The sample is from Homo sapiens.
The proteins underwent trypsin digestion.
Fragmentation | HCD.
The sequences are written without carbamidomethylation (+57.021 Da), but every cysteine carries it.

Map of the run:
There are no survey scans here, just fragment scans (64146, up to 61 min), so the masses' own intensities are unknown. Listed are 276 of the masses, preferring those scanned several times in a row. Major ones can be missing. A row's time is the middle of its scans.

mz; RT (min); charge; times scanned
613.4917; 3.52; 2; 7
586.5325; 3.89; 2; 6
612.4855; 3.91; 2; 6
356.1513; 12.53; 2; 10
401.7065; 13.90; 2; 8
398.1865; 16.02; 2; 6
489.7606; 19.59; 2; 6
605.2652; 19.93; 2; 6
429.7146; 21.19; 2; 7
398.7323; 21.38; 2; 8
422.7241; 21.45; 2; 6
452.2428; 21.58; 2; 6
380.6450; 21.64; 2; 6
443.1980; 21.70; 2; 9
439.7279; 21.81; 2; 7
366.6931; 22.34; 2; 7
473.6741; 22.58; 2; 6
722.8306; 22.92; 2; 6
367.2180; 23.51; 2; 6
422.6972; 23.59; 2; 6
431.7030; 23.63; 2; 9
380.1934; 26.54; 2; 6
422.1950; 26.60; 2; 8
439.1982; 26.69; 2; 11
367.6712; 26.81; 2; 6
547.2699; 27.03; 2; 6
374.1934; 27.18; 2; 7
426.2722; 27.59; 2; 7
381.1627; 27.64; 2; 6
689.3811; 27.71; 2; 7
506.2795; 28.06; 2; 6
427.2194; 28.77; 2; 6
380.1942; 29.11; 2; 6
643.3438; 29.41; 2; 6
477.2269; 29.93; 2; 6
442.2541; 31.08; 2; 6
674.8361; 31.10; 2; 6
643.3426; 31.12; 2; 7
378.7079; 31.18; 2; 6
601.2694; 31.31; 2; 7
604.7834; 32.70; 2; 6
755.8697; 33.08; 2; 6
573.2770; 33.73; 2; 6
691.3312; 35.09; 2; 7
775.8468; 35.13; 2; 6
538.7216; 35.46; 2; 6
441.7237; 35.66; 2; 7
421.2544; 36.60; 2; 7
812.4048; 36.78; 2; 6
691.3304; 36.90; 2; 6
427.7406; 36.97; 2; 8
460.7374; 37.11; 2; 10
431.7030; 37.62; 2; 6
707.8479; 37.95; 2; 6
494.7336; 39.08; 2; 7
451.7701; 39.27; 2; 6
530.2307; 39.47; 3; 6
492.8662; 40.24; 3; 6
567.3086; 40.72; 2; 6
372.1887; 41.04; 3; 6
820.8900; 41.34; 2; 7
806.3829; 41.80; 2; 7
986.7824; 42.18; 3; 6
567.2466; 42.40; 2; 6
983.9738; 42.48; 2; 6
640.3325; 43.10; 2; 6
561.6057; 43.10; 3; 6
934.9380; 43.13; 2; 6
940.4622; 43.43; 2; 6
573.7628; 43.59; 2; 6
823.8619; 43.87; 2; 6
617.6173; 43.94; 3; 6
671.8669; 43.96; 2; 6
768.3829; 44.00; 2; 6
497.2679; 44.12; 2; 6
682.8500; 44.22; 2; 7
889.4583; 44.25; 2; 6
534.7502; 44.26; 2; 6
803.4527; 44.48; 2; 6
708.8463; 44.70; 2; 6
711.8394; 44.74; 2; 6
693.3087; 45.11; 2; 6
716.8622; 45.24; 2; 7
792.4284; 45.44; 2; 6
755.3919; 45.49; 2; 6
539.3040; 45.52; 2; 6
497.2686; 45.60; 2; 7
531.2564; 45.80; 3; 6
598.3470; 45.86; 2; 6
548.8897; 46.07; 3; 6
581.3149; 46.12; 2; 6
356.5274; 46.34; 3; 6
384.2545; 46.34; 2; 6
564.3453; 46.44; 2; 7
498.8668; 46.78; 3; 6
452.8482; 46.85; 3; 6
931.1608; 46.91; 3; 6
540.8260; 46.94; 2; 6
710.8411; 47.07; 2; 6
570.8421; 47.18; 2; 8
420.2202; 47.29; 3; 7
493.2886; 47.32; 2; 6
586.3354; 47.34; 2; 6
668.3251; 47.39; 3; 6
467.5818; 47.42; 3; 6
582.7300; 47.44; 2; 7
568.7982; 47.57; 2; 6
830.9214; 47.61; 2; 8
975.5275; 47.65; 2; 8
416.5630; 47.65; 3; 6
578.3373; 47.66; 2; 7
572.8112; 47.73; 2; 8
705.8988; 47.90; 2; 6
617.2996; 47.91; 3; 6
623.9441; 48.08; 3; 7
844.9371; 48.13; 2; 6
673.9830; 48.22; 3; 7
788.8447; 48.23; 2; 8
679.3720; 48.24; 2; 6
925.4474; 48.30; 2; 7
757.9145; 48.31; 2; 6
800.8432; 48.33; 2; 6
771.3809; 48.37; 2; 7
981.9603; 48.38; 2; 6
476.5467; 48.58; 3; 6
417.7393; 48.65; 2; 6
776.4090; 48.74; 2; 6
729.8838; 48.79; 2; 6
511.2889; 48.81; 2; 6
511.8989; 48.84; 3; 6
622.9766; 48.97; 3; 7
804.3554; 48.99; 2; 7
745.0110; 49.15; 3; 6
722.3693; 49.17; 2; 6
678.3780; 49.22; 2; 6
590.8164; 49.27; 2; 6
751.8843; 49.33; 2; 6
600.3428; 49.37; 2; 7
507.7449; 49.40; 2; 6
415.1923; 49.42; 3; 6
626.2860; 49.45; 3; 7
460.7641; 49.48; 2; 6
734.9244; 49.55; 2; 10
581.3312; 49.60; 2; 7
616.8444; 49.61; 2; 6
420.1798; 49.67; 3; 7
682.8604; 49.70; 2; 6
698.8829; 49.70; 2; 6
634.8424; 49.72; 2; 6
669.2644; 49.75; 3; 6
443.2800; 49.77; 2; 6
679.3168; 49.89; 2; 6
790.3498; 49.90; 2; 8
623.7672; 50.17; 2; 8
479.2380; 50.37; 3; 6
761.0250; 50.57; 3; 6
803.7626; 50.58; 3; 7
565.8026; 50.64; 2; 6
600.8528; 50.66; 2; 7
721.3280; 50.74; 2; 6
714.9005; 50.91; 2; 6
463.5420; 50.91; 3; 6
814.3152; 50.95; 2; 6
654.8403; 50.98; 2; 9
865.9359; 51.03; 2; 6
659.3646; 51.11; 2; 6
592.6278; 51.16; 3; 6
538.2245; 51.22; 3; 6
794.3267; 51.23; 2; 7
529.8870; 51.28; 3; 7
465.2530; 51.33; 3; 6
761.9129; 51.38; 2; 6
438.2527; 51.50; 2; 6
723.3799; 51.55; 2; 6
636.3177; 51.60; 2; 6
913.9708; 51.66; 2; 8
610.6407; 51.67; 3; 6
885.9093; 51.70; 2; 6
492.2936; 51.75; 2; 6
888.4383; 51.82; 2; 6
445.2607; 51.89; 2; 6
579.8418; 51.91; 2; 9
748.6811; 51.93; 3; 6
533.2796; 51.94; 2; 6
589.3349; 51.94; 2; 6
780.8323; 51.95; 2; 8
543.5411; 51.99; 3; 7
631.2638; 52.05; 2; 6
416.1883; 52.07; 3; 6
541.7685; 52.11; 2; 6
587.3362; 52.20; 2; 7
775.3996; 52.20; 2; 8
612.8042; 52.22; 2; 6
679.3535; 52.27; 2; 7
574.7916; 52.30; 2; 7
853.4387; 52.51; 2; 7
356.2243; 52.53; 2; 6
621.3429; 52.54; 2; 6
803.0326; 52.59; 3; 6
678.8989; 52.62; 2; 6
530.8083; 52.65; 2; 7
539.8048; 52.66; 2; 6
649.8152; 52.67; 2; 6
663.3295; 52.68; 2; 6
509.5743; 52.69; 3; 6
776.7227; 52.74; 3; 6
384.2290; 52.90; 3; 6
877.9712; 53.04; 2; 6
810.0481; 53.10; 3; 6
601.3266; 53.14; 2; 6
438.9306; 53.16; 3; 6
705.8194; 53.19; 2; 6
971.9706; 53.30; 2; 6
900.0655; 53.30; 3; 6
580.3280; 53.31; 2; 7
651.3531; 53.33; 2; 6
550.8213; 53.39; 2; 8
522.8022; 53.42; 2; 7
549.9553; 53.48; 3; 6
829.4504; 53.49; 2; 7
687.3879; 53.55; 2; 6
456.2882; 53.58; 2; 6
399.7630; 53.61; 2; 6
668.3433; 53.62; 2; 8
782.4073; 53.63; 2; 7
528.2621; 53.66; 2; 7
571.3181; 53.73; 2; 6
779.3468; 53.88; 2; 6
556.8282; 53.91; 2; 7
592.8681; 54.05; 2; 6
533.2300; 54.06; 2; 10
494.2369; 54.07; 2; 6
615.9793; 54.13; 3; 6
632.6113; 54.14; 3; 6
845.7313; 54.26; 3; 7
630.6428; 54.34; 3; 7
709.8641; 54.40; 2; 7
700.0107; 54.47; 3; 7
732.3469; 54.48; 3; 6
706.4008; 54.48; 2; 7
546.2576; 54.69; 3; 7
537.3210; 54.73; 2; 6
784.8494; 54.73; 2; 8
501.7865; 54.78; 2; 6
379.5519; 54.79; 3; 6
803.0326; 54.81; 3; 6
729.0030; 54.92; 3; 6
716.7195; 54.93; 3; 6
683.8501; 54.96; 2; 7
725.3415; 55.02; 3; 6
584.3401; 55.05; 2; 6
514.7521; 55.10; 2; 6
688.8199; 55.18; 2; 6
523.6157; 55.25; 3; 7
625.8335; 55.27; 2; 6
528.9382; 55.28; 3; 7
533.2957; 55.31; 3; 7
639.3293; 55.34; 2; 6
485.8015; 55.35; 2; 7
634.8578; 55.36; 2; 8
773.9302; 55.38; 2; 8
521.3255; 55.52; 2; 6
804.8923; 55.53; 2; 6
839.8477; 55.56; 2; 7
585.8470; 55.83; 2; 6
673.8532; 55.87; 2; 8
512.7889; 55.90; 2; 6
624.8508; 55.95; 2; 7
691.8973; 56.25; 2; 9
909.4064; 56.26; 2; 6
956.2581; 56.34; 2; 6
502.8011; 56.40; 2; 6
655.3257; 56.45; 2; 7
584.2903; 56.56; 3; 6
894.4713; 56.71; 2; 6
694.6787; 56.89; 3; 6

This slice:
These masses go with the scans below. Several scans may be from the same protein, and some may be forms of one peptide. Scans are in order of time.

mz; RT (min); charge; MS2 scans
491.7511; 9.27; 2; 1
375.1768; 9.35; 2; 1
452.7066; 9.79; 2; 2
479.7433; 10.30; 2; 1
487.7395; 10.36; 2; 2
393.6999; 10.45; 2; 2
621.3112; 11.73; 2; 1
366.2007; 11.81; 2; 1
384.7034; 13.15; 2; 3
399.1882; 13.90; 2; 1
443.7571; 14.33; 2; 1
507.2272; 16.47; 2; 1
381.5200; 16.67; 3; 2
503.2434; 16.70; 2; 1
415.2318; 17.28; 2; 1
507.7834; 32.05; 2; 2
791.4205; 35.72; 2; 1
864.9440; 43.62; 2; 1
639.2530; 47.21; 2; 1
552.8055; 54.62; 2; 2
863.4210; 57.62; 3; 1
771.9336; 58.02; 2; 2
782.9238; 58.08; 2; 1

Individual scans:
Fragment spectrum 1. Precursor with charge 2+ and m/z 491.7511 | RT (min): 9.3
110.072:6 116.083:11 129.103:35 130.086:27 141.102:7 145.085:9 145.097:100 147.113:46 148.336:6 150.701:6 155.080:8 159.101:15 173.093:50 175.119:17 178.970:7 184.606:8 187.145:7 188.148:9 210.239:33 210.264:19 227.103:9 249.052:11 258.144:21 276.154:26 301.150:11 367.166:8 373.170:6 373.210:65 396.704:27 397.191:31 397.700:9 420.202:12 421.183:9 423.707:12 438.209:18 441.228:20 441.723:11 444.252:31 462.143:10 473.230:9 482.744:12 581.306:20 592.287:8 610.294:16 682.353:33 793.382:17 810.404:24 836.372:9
Annotated peaks:
y1 147.113
y2 276.154
y3 373.210
y4 444.252
y5 581.306
y6 682.353
y7 810.404
y8 2+ 441.228
b2 173.093
b3 301.150
b6 610.294
y1-H2O 129.103
y1-NH3 130.086
y2-H2O 258.144
y7-NH3 793.382
y7-H2O 2+ 396.704
y7-NH3 2+ 397.191
b2-H2O 155.080
b6-H2O 592.287
a2 145.097
parent-H2O 2+ 482.744
PE internal 227.103
AQTH internal 438.209
H immonium 110.072
Peptide call: TAQTHAPEK (prob. 0.99)

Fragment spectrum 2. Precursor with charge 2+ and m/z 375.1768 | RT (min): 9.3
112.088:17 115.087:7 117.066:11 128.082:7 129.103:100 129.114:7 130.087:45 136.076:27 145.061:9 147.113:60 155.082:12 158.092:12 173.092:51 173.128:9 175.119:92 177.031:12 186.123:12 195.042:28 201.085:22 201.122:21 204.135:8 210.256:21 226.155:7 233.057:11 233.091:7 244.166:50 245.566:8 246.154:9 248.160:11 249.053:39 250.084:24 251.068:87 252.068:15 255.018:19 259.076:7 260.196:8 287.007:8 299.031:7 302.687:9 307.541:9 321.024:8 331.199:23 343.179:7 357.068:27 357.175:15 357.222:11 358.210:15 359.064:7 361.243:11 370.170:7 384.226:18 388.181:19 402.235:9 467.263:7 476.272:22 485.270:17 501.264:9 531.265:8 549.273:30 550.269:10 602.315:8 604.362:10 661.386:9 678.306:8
Annotated peaks:
y1 147.113
y2 244.166
y4 402.235
y5 549.273
y6 678.306
b2 201.085
y1-H2O 129.103
y1-NH3 130.087
y2-H2O 226.155
y4-H2O 384.226
y5-CH4SO 485.270
y5-H2O 531.265
a2 173.092
parent-CH4SO 2+ 343.179
Peptide call: AEM(ox)GTPK (prob. 0.90)
From: Exosome complex component RRP42 (EXOSC7, Q15024)

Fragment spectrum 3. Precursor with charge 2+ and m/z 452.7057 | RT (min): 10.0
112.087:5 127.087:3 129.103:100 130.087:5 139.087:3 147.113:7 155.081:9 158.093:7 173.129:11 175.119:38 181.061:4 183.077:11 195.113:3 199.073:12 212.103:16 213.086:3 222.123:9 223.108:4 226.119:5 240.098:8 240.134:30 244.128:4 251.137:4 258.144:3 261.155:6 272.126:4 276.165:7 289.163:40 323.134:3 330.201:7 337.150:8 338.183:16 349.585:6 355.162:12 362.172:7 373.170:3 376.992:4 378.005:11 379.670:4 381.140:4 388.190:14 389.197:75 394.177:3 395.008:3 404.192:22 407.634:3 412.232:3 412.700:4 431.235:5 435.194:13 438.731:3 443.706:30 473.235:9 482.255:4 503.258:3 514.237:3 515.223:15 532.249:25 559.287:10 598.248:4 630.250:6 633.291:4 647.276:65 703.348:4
Annotated peaks:
y1 175.119
y3 289.163
y4 404.192
y5 532.249
y6 647.276
y7 2+ 388.190
b2 258.144
b3 373.170
y1-NH3 158.093
y5-H2O 514.237
y5-NH3 515.223
y6-NH3 630.250
b2-H2O 240.134
b3-H2O 355.162
b5-H2O 598.248
parent-H2O 2+ 443.706
KD internal 244.128
R-NH3 immonium 112.087
Peptide call: EKDQDGGR (prob. 0.90)
From: Small ribosomal subunit protein eS19 (RPS19, P39019)

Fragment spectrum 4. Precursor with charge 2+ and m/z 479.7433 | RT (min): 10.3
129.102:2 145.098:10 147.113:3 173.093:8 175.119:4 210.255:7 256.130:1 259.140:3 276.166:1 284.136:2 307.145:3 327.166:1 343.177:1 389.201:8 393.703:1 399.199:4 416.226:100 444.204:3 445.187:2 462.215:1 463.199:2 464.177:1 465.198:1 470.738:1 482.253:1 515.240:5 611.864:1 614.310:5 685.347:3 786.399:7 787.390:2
Annotated peaks:
y1 147.113
y2 307.145
y3 444.204
y4 515.240
y5 614.310
y6 685.347
y6 2+ 343.177
y7 786.399
y7 2+ 393.703
b2 173.093
y1-H2O 129.102
b3-H2O 256.130
b4-H2O 327.166
a2 145.098
parent-H2O 2+ 470.738
Peptide call: TATAVAHCK (prob. 0.99)
From: Small ribosomal subunit protein uS9 (RPS16, P62249)

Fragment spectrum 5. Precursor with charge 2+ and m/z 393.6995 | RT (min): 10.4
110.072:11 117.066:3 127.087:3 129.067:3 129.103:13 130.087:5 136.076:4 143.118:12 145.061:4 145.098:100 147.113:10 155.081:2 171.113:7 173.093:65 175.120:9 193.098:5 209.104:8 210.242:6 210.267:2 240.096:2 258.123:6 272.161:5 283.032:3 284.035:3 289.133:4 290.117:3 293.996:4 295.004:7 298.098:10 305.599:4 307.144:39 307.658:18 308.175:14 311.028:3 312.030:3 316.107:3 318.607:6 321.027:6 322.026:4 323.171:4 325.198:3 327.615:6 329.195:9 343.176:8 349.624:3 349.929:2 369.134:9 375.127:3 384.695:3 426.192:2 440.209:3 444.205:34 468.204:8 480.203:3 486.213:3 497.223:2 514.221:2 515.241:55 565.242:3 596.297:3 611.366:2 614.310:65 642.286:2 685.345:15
Relative to scan 4, the neutral mass is about 172.09 Da lighter. The peaks in common include scan 4's b2, y1, y2, y3, y4, y5, y6 and y6 2+. Moved by the same mass, divided by the ion's charge: that scan's y7 2+ to 307.658 (y5 2+ here).
Annotated peaks:
y1 147.113
y2 307.144
y3 444.205
y4 515.241
y4 2+ 258.123
y5 614.310
y5 2+ 307.658
y6 685.345
y6 2+ 343.176
b2 173.093
b3 272.161
y1-H2O 129.103
y1-NH3 130.087
y2-H2O 289.133
y2-NH3 290.117
y3-H2O 426.192
b2-H2O 155.081
a2 145.098
parent-H2O 2+ 384.695
AV-CO internal 143.118
AV internal 171.113
AH internal 209.104
HC internal 298.098
AHC internal 369.134
VAHC internal 468.204
H immonium 110.072
Peptide call: TAVAHCK (prob. 0.99)
From: Small ribosomal subunit protein uS9 (RPS16, P62249)

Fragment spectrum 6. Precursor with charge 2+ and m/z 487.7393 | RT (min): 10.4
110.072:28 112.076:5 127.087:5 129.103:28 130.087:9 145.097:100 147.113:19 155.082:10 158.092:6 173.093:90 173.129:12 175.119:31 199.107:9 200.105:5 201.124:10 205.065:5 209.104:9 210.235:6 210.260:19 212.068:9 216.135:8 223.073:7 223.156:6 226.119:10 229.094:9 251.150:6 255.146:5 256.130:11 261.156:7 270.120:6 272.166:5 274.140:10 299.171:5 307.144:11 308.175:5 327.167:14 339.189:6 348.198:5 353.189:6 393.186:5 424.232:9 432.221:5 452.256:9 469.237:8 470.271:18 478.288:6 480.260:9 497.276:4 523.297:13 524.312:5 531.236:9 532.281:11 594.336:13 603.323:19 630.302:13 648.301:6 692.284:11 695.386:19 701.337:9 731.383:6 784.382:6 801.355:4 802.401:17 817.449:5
Relative to scan 4, the neutral mass is about 15.99 Da heavier. Shared peaks include that scan's b2, y1 and y2. Moved by the same mass: that scan's y4 to 531.236, y5 to 630.302, y6 to 701.337.
Annotated peaks:
y1 147.113
y2 307.144
y4 531.236
y5 630.302
y6 701.337
b2 173.093
b3 274.140
y1-H2O 129.103
y1-NH3 130.087
y7-H2O 784.382
y7-NH3 2+ 393.186
b2-H2O 155.082
b3-H2O 256.130
b4-H2O 327.167
b6-H2O 497.276
a2 145.097
H immonium 110.072
Peptide call: TATAVAH(ox)CK (prob. 0.75); or something unlisted (prob. 0.25)
From: Small ribosomal subunit protein uS9 (RPS16, P62249), if the peptide is right

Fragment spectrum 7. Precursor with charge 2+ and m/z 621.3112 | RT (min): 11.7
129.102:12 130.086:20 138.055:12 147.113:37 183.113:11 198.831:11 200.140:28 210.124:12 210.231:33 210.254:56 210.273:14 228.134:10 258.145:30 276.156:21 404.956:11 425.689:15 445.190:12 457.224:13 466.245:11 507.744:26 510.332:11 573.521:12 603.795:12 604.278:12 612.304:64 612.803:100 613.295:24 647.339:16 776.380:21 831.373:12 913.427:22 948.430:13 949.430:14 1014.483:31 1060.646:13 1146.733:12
Annotated peaks:
y1 147.113
y2 276.156
y6 647.339
y7 776.380
y8 913.427
y8 2+ 457.224
y9 1014.483
y9 2+ 507.744
b2 228.134
b4 466.245
y1-H2O 129.102
y1-NH3 130.086
y2-H2O 258.145
b2-H2O 210.124
b8-NH3 2+ 425.689
b9-NH3 949.430
a2 200.140
parent-H2O 2+ 612.304
parent-NH3 2+ 612.803
Peptide call: QVTHEGNTVEK (prob. 0.99)

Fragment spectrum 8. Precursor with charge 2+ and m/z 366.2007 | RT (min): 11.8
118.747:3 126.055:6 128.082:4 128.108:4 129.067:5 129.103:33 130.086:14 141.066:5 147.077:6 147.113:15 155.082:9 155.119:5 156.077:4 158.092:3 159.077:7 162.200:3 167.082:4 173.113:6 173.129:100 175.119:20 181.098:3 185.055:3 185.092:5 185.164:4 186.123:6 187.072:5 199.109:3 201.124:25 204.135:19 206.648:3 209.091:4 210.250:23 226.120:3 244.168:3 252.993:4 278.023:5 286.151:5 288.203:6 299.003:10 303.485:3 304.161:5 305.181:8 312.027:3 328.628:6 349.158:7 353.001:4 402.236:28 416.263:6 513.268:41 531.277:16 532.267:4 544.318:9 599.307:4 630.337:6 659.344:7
Annotated peaks:
y1 147.113
y2 204.135
y3 305.181
y4 402.236
y5 531.277
y6 630.337
b2 201.124
y1-H2O 129.103
y1-NH3 130.086
y2-H2O 186.123
y5-H2O 513.268
a2 173.129
TG-H2O internal 141.066
TG internal 159.077
PT-H2O internal 181.098
PT internal 199.109
Peptide call: TVEPTGK (prob. 0.99)
From: RNA-binding protein RO60 (RO60, P10155)

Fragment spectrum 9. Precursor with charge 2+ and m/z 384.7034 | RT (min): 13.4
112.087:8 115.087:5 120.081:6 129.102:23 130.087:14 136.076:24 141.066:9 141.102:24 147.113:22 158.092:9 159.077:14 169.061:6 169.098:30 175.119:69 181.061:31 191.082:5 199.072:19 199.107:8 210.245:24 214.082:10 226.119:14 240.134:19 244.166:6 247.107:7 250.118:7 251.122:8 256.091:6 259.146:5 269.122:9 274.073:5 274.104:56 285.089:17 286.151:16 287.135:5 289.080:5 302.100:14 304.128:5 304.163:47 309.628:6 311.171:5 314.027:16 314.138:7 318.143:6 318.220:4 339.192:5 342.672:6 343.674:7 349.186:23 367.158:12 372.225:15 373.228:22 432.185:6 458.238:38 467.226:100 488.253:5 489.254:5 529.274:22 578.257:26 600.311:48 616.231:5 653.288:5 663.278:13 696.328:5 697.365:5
Annotated peaks:
y1 175.119
y4 458.238
y5 529.274
y6 600.311
y7 697.365
y7 2+ 349.186
b2 169.098
b3 240.134
b4 311.171
y1-NH3 158.092
a2 141.102
R-NH3 immonium 112.087
Peptide call: APAAPADR (prob. 0.99)
From: Zinc finger CCCH domain-containing protein 18 (ZC3H18, Q86VM9)

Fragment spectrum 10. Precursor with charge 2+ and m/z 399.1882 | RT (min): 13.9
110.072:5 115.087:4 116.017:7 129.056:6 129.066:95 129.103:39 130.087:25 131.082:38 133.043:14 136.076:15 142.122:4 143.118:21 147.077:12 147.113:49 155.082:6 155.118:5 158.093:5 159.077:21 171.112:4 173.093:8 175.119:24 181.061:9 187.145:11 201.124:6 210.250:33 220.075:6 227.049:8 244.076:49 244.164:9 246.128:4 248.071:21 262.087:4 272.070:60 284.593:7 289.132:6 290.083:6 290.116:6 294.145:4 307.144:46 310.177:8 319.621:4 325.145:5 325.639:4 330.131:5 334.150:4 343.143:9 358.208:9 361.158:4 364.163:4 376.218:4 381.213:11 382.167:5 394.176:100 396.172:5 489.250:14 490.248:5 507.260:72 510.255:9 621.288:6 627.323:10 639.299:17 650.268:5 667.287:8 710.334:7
Annotated peaks:
y1 147.113
y2 310.177
y3 381.213
y4 510.255
y5 639.299
y6 710.334
b2 159.077
y1-H2O 129.103
y1-NH3 130.087
y5-H2O 621.288
a2 131.082
Y immonium 136.076
Peptide call: SAEEAYK (prob. 0.99)
From: NF-kappa-B-repressing factor (NKRF, O15226)

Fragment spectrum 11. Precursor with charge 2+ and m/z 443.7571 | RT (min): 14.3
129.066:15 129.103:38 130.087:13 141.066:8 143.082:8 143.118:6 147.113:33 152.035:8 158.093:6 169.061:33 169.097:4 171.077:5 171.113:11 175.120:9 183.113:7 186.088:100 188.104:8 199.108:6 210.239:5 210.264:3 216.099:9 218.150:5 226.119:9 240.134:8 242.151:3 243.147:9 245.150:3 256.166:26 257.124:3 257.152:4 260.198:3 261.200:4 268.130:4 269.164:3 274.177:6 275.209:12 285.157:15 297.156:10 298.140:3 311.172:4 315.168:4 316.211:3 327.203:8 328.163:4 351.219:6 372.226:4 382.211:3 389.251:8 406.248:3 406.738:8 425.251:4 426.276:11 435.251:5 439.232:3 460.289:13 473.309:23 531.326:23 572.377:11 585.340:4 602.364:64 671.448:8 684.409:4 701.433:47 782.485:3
Annotated peaks:
y1 147.113
y2 275.209
y3 389.251
y4 460.289
y5 531.326
y6 602.364
y7 701.433
y7 2+ 351.219
b2 186.088
b3 285.157
y1-H2O 129.103
y1-NH3 130.087
y3-NH3 372.226
y6-NH3 585.340
y7-NH3 684.409
y8-NH3 2+ 406.738
b2-NH3 169.061
b3-NH3 268.130
a2 158.093
parent-NH3 2+ 435.251
AA internal 143.082
VA-CO internal 143.118
VA internal 171.113
VAA internal 242.151
NK internal 243.147
AAN internal 257.124
AAAN internal 328.163
Peptide call: GQVAAANKK (prob. 0.99)
From: Small ribosomal subunit protein eS19 (RPS19, P39019)

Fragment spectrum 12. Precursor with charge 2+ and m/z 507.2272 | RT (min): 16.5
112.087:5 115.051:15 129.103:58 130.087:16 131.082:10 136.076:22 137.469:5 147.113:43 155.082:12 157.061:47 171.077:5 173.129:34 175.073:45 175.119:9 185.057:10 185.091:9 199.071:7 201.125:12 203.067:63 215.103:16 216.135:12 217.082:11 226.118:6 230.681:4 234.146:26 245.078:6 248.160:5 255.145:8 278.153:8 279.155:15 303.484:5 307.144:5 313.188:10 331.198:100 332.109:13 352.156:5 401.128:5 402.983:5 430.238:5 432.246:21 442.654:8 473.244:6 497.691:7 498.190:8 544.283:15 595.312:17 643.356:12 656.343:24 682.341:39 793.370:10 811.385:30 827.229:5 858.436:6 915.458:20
Annotated peaks:
y1 147.113
y2 234.146
y3 331.198
y4 432.246
y5 595.312
y6 682.341
y7 811.385
b2 203.067
b3 332.109
y1-H2O 129.103
y1-NH3 130.087
y2-H2O 216.135
y3-H2O 313.188
y7-H2O 793.370
b2-H2O 185.057
b4-H2O 401.128
a2 175.073
PS internal 185.091
ES-H2O internal 199.071
ES internal 217.082
DE internal 245.078
Y immonium 136.076
Peptide call: SDESYTPSK (prob. 0.99)
From: Anaphase-promoting complex subunit 10 (ANAPC10, Q9UM13)

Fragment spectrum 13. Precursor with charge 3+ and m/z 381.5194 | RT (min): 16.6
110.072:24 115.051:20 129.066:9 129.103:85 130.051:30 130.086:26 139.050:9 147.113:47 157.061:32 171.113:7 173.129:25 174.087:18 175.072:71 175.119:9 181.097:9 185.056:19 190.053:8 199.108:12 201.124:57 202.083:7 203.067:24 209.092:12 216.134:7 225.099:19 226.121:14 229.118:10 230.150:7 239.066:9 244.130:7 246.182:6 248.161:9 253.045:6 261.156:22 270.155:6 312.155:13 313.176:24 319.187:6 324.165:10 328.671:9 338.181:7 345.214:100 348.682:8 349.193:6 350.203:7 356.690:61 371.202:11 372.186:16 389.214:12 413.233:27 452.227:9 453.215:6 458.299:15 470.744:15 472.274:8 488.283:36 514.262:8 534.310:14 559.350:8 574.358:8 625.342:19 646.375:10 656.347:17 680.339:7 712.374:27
Annotated peaks:
y1 147.113
y2 261.156
y3 389.214
y4 488.283
y5 625.342
y5 2+ 313.176
y6 712.374
y6 2+ 356.690
y7 2+ 413.233
y8 2+ 470.744
y9 2+ 514.262
b2 203.067
y1-H2O 129.103
y1-NH3 130.086
y2-NH3 244.130
y3-H2O 371.202
y3-NH3 372.186
b2-H2O 185.056
a2 175.072
LS-CO internal 173.129
LS internal 201.124
SH internal 225.099
DL internal 229.118
SHV internal 324.165
LSH internal 338.181
SHVQ internal 452.227
H immonium 110.072
Peptide call: DSDLSHVQNK (prob. 0.99)
From: Heterogeneous nuclear ribonucleoprotein Q (SYNCRIP, O60506)

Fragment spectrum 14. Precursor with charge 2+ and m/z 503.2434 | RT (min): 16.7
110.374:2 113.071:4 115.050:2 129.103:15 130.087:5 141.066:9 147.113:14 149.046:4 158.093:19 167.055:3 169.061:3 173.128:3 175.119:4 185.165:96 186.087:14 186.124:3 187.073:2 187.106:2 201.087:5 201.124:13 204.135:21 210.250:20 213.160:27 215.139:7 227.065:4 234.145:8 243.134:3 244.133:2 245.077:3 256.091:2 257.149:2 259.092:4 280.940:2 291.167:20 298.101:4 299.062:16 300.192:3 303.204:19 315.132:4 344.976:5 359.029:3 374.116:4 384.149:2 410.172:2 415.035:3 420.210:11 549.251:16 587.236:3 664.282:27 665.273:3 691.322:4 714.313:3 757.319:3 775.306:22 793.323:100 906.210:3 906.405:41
Annotated peaks:
y1 147.113
y2 234.145
y3 291.167
y4 420.210
y5 549.251
y6 664.282
y7 793.323
y8 906.405
b2 213.160
y1-H2O 129.103
y1-NH3 130.087
y7-H2O 775.306
a2 185.165
EG-H2O internal 169.061
EG internal 187.073
LE-CO internal 215.139
ED-H2O internal 227.065
LE internal 243.134
ED internal 245.077
EE internal 259.092
Peptide call: VLEDEEGSK (prob. 0.99)
From: Exosome complex component RRP42 (EXOSC7, Q15024)

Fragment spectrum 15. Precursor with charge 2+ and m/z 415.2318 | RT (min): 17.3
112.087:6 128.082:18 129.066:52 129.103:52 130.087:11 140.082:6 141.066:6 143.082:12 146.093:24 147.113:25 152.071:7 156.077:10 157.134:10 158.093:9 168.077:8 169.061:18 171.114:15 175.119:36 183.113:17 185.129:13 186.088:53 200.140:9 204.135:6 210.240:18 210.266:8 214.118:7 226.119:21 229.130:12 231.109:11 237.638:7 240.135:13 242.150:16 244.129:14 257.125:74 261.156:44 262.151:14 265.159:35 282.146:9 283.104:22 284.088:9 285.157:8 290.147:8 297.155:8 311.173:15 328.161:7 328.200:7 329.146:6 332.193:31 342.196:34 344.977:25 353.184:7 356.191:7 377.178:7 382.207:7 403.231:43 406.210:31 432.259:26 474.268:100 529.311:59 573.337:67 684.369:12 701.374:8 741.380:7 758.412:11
Annotated peaks:
y1 147.113
y2 261.156
y3 332.193
y4 403.231
y5 474.268
y5 2+ 237.638
y6 573.337
y8 758.412
b2 129.066
b3 257.125
b4 356.191
y1-H2O 129.103
y1-NH3 130.087
y2-NH3 244.129
y7-NH3 684.369
a3 229.130
a4 328.200
AAA internal 214.118
VAA internal 242.150
GQV internal 285.157
AAAN internal 328.161
Peptide call: AGQVAAANK (prob. 0.99)
From: Small ribosomal subunit protein eS19 (RPS19, P39019)

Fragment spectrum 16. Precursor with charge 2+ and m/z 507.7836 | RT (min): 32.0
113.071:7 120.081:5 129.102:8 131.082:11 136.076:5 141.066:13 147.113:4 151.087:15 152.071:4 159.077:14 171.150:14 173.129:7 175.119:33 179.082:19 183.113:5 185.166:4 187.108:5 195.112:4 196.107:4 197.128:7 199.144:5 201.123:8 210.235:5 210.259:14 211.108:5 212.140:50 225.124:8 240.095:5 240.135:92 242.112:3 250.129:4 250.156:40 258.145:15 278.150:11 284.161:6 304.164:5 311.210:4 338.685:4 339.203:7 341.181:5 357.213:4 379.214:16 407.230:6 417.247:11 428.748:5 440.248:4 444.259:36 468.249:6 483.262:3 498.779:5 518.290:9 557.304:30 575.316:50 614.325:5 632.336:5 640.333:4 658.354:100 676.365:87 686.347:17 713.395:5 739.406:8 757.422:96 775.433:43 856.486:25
Annotated peaks:
y1 175.119
y2 304.164
y3 417.247
y4 518.290
y5 575.316
y6 658.354
y7 757.422
y7 2+ 379.214
y8 856.486
y8 2+ 428.748
b2 159.077
b3 258.145
b4 357.213
b5 440.248
y5-H2O 557.304
y7-H2O 739.406
b2-H2O 141.066
b3-H2O 240.135
b4-H2O 339.203
a2 131.082
parent-H2O 2+ 498.779
VV-CO internal 171.150
TV-CO internal 173.129
VT(-h2o) internal 183.113
VV internal 199.144
TV internal 201.123
T(-h2o)GT internal 242.112
VT(-h2o)GT internal 341.181
Peptide call: GTVVT(-h2o)GTLER (prob. 0.85); or something unlisted (prob. 0.15)
From: Elongation factor Tu, mitochondrial (TUFM, P49411)

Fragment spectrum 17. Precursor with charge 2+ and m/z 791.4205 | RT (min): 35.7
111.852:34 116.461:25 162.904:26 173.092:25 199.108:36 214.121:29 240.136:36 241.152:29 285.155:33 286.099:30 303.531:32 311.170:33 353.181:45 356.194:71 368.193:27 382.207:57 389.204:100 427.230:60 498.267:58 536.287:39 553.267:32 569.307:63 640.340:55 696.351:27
Annotated peaks:
y4 389.204
b3 214.121
b4 285.155
b5 356.194
b6 427.230
b7 498.267
b8 569.307
b9 640.340
y2-H2O 173.092
PT internal 199.108
AAP internal 240.136
AAAP internal 311.170
PAAAA internal 382.207
Peptide call: AAAAAAAAAPAAAATAPTTA (prob. 0.90)
From: Signal recognition particle 14 kDa protein (SRP14, P37108)

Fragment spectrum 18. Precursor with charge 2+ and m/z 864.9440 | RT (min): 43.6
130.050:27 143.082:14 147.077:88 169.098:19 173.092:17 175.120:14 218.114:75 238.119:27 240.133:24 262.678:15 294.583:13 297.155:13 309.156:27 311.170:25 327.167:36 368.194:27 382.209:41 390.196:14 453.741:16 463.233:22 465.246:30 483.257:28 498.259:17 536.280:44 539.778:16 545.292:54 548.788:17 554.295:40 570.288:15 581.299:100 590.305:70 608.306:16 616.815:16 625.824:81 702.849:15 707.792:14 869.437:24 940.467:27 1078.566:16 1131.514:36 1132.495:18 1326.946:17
Annotated peaks:
y1 147.077
y2 218.114
y4 390.196
b2 169.098
b3 240.133
b4 311.170
b5 382.209
b6 483.257
b7 554.295
y1-NH3 130.050
b6-H2O 465.246
b7-H2O 536.280
b13-H2O 1078.566
Peptide call: PAAAATAPTTAATTAATAAQ (prob. 0.90)
From: Signal recognition particle 14 kDa protein (SRP14, P37108)

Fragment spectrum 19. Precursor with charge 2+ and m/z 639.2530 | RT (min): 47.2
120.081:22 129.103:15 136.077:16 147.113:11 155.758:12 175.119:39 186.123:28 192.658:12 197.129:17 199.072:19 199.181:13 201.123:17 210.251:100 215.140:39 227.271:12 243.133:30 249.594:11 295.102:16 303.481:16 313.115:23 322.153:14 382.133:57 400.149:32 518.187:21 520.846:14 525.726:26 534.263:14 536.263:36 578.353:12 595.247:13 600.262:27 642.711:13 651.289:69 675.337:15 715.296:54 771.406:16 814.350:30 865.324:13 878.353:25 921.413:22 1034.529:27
Annotated peaks:
y1 175.119
y2 322.153
y4 600.262
y5 715.296
y6 878.353
b2 199.072
b3 313.115
b4 400.149
y4-CH4SO 536.263
y5-CH4SO 651.289
b3-H2O 295.102
b4-H2O 382.133
F immonium 120.081
Y immonium 136.077
Peptide call: (pyro)-QSNSYDMFM(ox)R (prob. 0.85); or (pyro)-QSNSYDM(ox)FMR (prob. 0.15)
Same sequence; the site is what is uncertain.
From: Aspartate--tRNA ligase, cytoplasmic (DARS1, P14868)

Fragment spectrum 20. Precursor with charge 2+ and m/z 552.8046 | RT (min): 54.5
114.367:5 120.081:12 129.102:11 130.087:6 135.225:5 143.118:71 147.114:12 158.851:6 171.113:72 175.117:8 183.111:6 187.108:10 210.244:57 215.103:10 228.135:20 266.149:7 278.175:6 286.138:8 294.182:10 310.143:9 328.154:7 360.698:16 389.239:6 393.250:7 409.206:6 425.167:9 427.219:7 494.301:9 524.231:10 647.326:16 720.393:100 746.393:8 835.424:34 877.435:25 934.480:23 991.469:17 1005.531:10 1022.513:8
Annotated peaks:
y1 147.114
y2 294.182
y3 393.250
y4 494.301
y6 720.393
y6 2+ 360.698
y7 835.424
y8 934.480
y9 1005.531
b2 171.113
y1-H2O 129.102
y1-NH3 130.087
y7-H2O 2+ 409.206
a2 143.118
VD-CO internal 187.108
VD internal 215.103
AVD internal 286.138
PETV internal 427.219
F immonium 120.081
Peptide call: VAVDPETVFK (prob. 0.99)
From: Cancer/testis antigen family 45 member A2 (CT45A2, Q5DJT8) (or a close relative)
Probably mixed in: INMVEELEK [z=2] - b2 228.135, y3 389.239, y5 647.326, y6 746.393, y7 877.435

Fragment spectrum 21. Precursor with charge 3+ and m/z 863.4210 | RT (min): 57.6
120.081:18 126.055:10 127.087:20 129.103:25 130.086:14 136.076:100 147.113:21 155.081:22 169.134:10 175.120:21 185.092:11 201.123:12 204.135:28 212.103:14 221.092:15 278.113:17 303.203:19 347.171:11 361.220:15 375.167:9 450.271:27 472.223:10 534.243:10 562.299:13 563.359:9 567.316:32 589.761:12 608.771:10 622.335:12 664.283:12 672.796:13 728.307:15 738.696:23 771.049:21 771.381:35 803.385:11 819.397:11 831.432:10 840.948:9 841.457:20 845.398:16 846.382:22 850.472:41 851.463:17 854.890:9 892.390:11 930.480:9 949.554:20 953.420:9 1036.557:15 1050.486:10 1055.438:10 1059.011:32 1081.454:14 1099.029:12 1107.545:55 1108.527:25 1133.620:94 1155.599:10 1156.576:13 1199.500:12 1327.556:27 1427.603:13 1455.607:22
Annotated peaks:
y1 147.113
y2 204.135
y3 303.203
y4 450.271
y5 563.359
y8 850.472
y10 1036.557
y11 1133.620
y11 2+ 567.316
y20 2+ 1059.011
y21 2+ 1107.545
y22 3+ 771.049
b2 221.092
b3 278.113
b4 375.167
b5 472.223
b9 892.390
b10 1055.438
b12 1199.500
b13 1327.556
b14 1455.607
y1-H2O 129.103
y1-NH3 130.086
y12-H2O 2+ 622.335
y21-NH3 2+ 1099.029
a4 347.171
GP-CO internal 127.087
GP internal 155.081
PS internal 185.092
GGP internal 212.103
F immonium 120.081
Y immonium 136.076
y22 3+ isotope 771.381
Peptide call: YGGPPPDSVYSGQQPSVGTEIFVGK plus a sodium ion in place of a proton (+21.982 Da), site not determined (prob. 0.90)
From: Heterogeneous nuclear ribonucleoprotein Q (SYNCRIP, O60506)

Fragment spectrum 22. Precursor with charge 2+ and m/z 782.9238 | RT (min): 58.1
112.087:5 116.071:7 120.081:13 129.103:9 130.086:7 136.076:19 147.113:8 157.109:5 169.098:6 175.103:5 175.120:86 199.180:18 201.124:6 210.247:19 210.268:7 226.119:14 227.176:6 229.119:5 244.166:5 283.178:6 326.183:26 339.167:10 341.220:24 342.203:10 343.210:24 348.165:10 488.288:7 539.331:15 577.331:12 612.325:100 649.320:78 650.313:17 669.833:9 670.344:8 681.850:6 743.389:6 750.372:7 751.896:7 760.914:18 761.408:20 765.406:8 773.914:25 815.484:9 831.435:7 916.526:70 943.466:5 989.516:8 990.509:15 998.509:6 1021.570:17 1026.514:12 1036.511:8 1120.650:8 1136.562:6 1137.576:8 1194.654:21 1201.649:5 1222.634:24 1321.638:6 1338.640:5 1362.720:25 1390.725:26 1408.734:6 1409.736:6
Annotated peaks:
y1 175.120
y3 343.210
y5 539.331
y7 815.484
y8 916.526
y11 1201.649
y12 2+ 669.833
b2 227.176
b6 649.320
b7 750.372
b9 1026.514
b11 1222.634
b13 1390.725
y1-H2O 157.109
y3-NH3 326.183
y12-NH3 1321.638
a2 199.180
parent-H2O 2+ 773.914
PA internal 169.098
R-NH3 immonium 112.087
Y immonium 136.076
Peptide call: LLDAVDTYIPVPAR, carrying a sodium ion in place of a proton (+21.982 Da) at an undetermined site (prob. 0.90)
From: Elongation factor Tu, mitochondrial (TUFM, P49411)

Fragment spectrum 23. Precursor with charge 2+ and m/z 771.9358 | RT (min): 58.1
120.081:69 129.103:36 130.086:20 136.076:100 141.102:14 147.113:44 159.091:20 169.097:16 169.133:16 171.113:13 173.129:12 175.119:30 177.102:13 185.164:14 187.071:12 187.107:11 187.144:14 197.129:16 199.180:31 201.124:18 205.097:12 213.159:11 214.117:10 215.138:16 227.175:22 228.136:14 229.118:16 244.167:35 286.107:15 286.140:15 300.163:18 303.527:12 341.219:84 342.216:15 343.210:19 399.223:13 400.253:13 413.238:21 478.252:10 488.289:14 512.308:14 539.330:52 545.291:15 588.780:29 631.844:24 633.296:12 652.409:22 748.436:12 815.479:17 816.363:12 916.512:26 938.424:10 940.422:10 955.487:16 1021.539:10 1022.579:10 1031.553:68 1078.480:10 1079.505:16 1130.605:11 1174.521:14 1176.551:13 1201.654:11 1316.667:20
Against scan 22, this peptide measures about 21.98 Da lighter. Recurring here: scan 22's b2, y1, y3, y5, y7, y8 and y11.
Annotated peaks:
y1 175.119
y3 343.210
y5 539.330
y6 652.409
y7 815.479
y8 916.512
y9 1031.553
y10 1130.605
y11 1201.654
y12 1316.667
b2 227.175
b4 413.238
b5 512.308
a2 199.180
DAV internal 286.140
LDAV internal 399.223
Y immonium 136.076
Peptide call: LLDAVDTYIPVPAR (prob. 0.99)
From: Elongation factor Tu, mitochondrial (TUFM, P49411)

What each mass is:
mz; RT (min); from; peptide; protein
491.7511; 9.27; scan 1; TAQTHAPEK; -
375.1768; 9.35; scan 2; AEM(ox)GTPK; EXOSC7
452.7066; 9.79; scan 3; EKDQDGGR; RPS19
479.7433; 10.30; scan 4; TATAVAHCK; RPS16
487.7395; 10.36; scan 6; TATAVAH(ox)CK (uncertain); RPS16, if the peptide is right
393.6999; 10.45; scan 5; TAVAHCK; RPS16
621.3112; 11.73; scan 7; QVTHEGNTVEK; -
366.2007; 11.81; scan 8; TVEPTGK; RO60
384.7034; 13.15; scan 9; APAAPADR; ZC3H18
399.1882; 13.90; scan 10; SAEEAYK; NKRF
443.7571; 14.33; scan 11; GQVAAANKK; RPS19
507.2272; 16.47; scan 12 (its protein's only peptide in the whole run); SDESYTPSK; ANAPC10 (rests on one peptide)
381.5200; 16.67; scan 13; DSDLSHVQNK; SYNCRIP
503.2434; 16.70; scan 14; VLEDEEGSK; EXOSC7
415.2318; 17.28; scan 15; AGQVAAANK; RPS19
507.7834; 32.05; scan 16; GTVVT(-h2o)GTLER; TUFM
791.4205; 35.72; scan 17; AAAAAAAAAPAAAATAPTTA; SRP14
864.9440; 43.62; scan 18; PAAAATAPTTAATTAATAAQ; SRP14
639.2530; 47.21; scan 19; (pyro)-QSNSYDMFM(ox)R (site uncertain); DARS1
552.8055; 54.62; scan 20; VAVDPETVFK; CT45A2 (or a close relative)
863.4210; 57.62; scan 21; YGGPPPDSVYSGQQPSVGTEIFVGK with a sodium ion in place of a proton (+21.982 Da); the site is not settled; SYNCRIP
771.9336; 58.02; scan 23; LLDAVDTYIPVPAR; TUFM
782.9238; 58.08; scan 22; LLDAVDTYIPVPAR, carrying a sodium ion in place of a proton (+21.982 Da) at an undetermined site; TUFM

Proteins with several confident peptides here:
- Scans 2 and 14: 2 peptides of Exosome complex component RRP42 (EXOSC7, Q15024). These scans cover residues 64-70 and 170-178 of its 291 residues.
- Scans 3, 11 and 15: 3 peptides of Small ribosomal subunit protein eS19 (RPS19, P39019). These scans cover residues 114-121 and 135-144 of its 145 residues.
- Scans 4 and 5: 2 peptides of Small ribosomal subunit protein uS9 (RPS16, P62249). These scans cover residues 18-26 of its 146 residues. Scan 6 may belong here too.
- Scans 13 and 21: 2 peptides of Heterogeneous nuclear ribonucleoprotein Q (SYNCRIP, O60506). These scans cover residues 82-91 and 144-168 of its 623 residues.
- Scans 16, 22 and 23: 2 peptides of Elongation factor Tu, mitochondrial (TUFM, P49411). These scans cover residues 242-255 and 275-284 of its 455 residues.
- Scans 17 and 18: 2 peptides of Signal recognition particle 14 kDa protein (SRP14, P37108). These scans cover residues 108-136 of its 136 residues.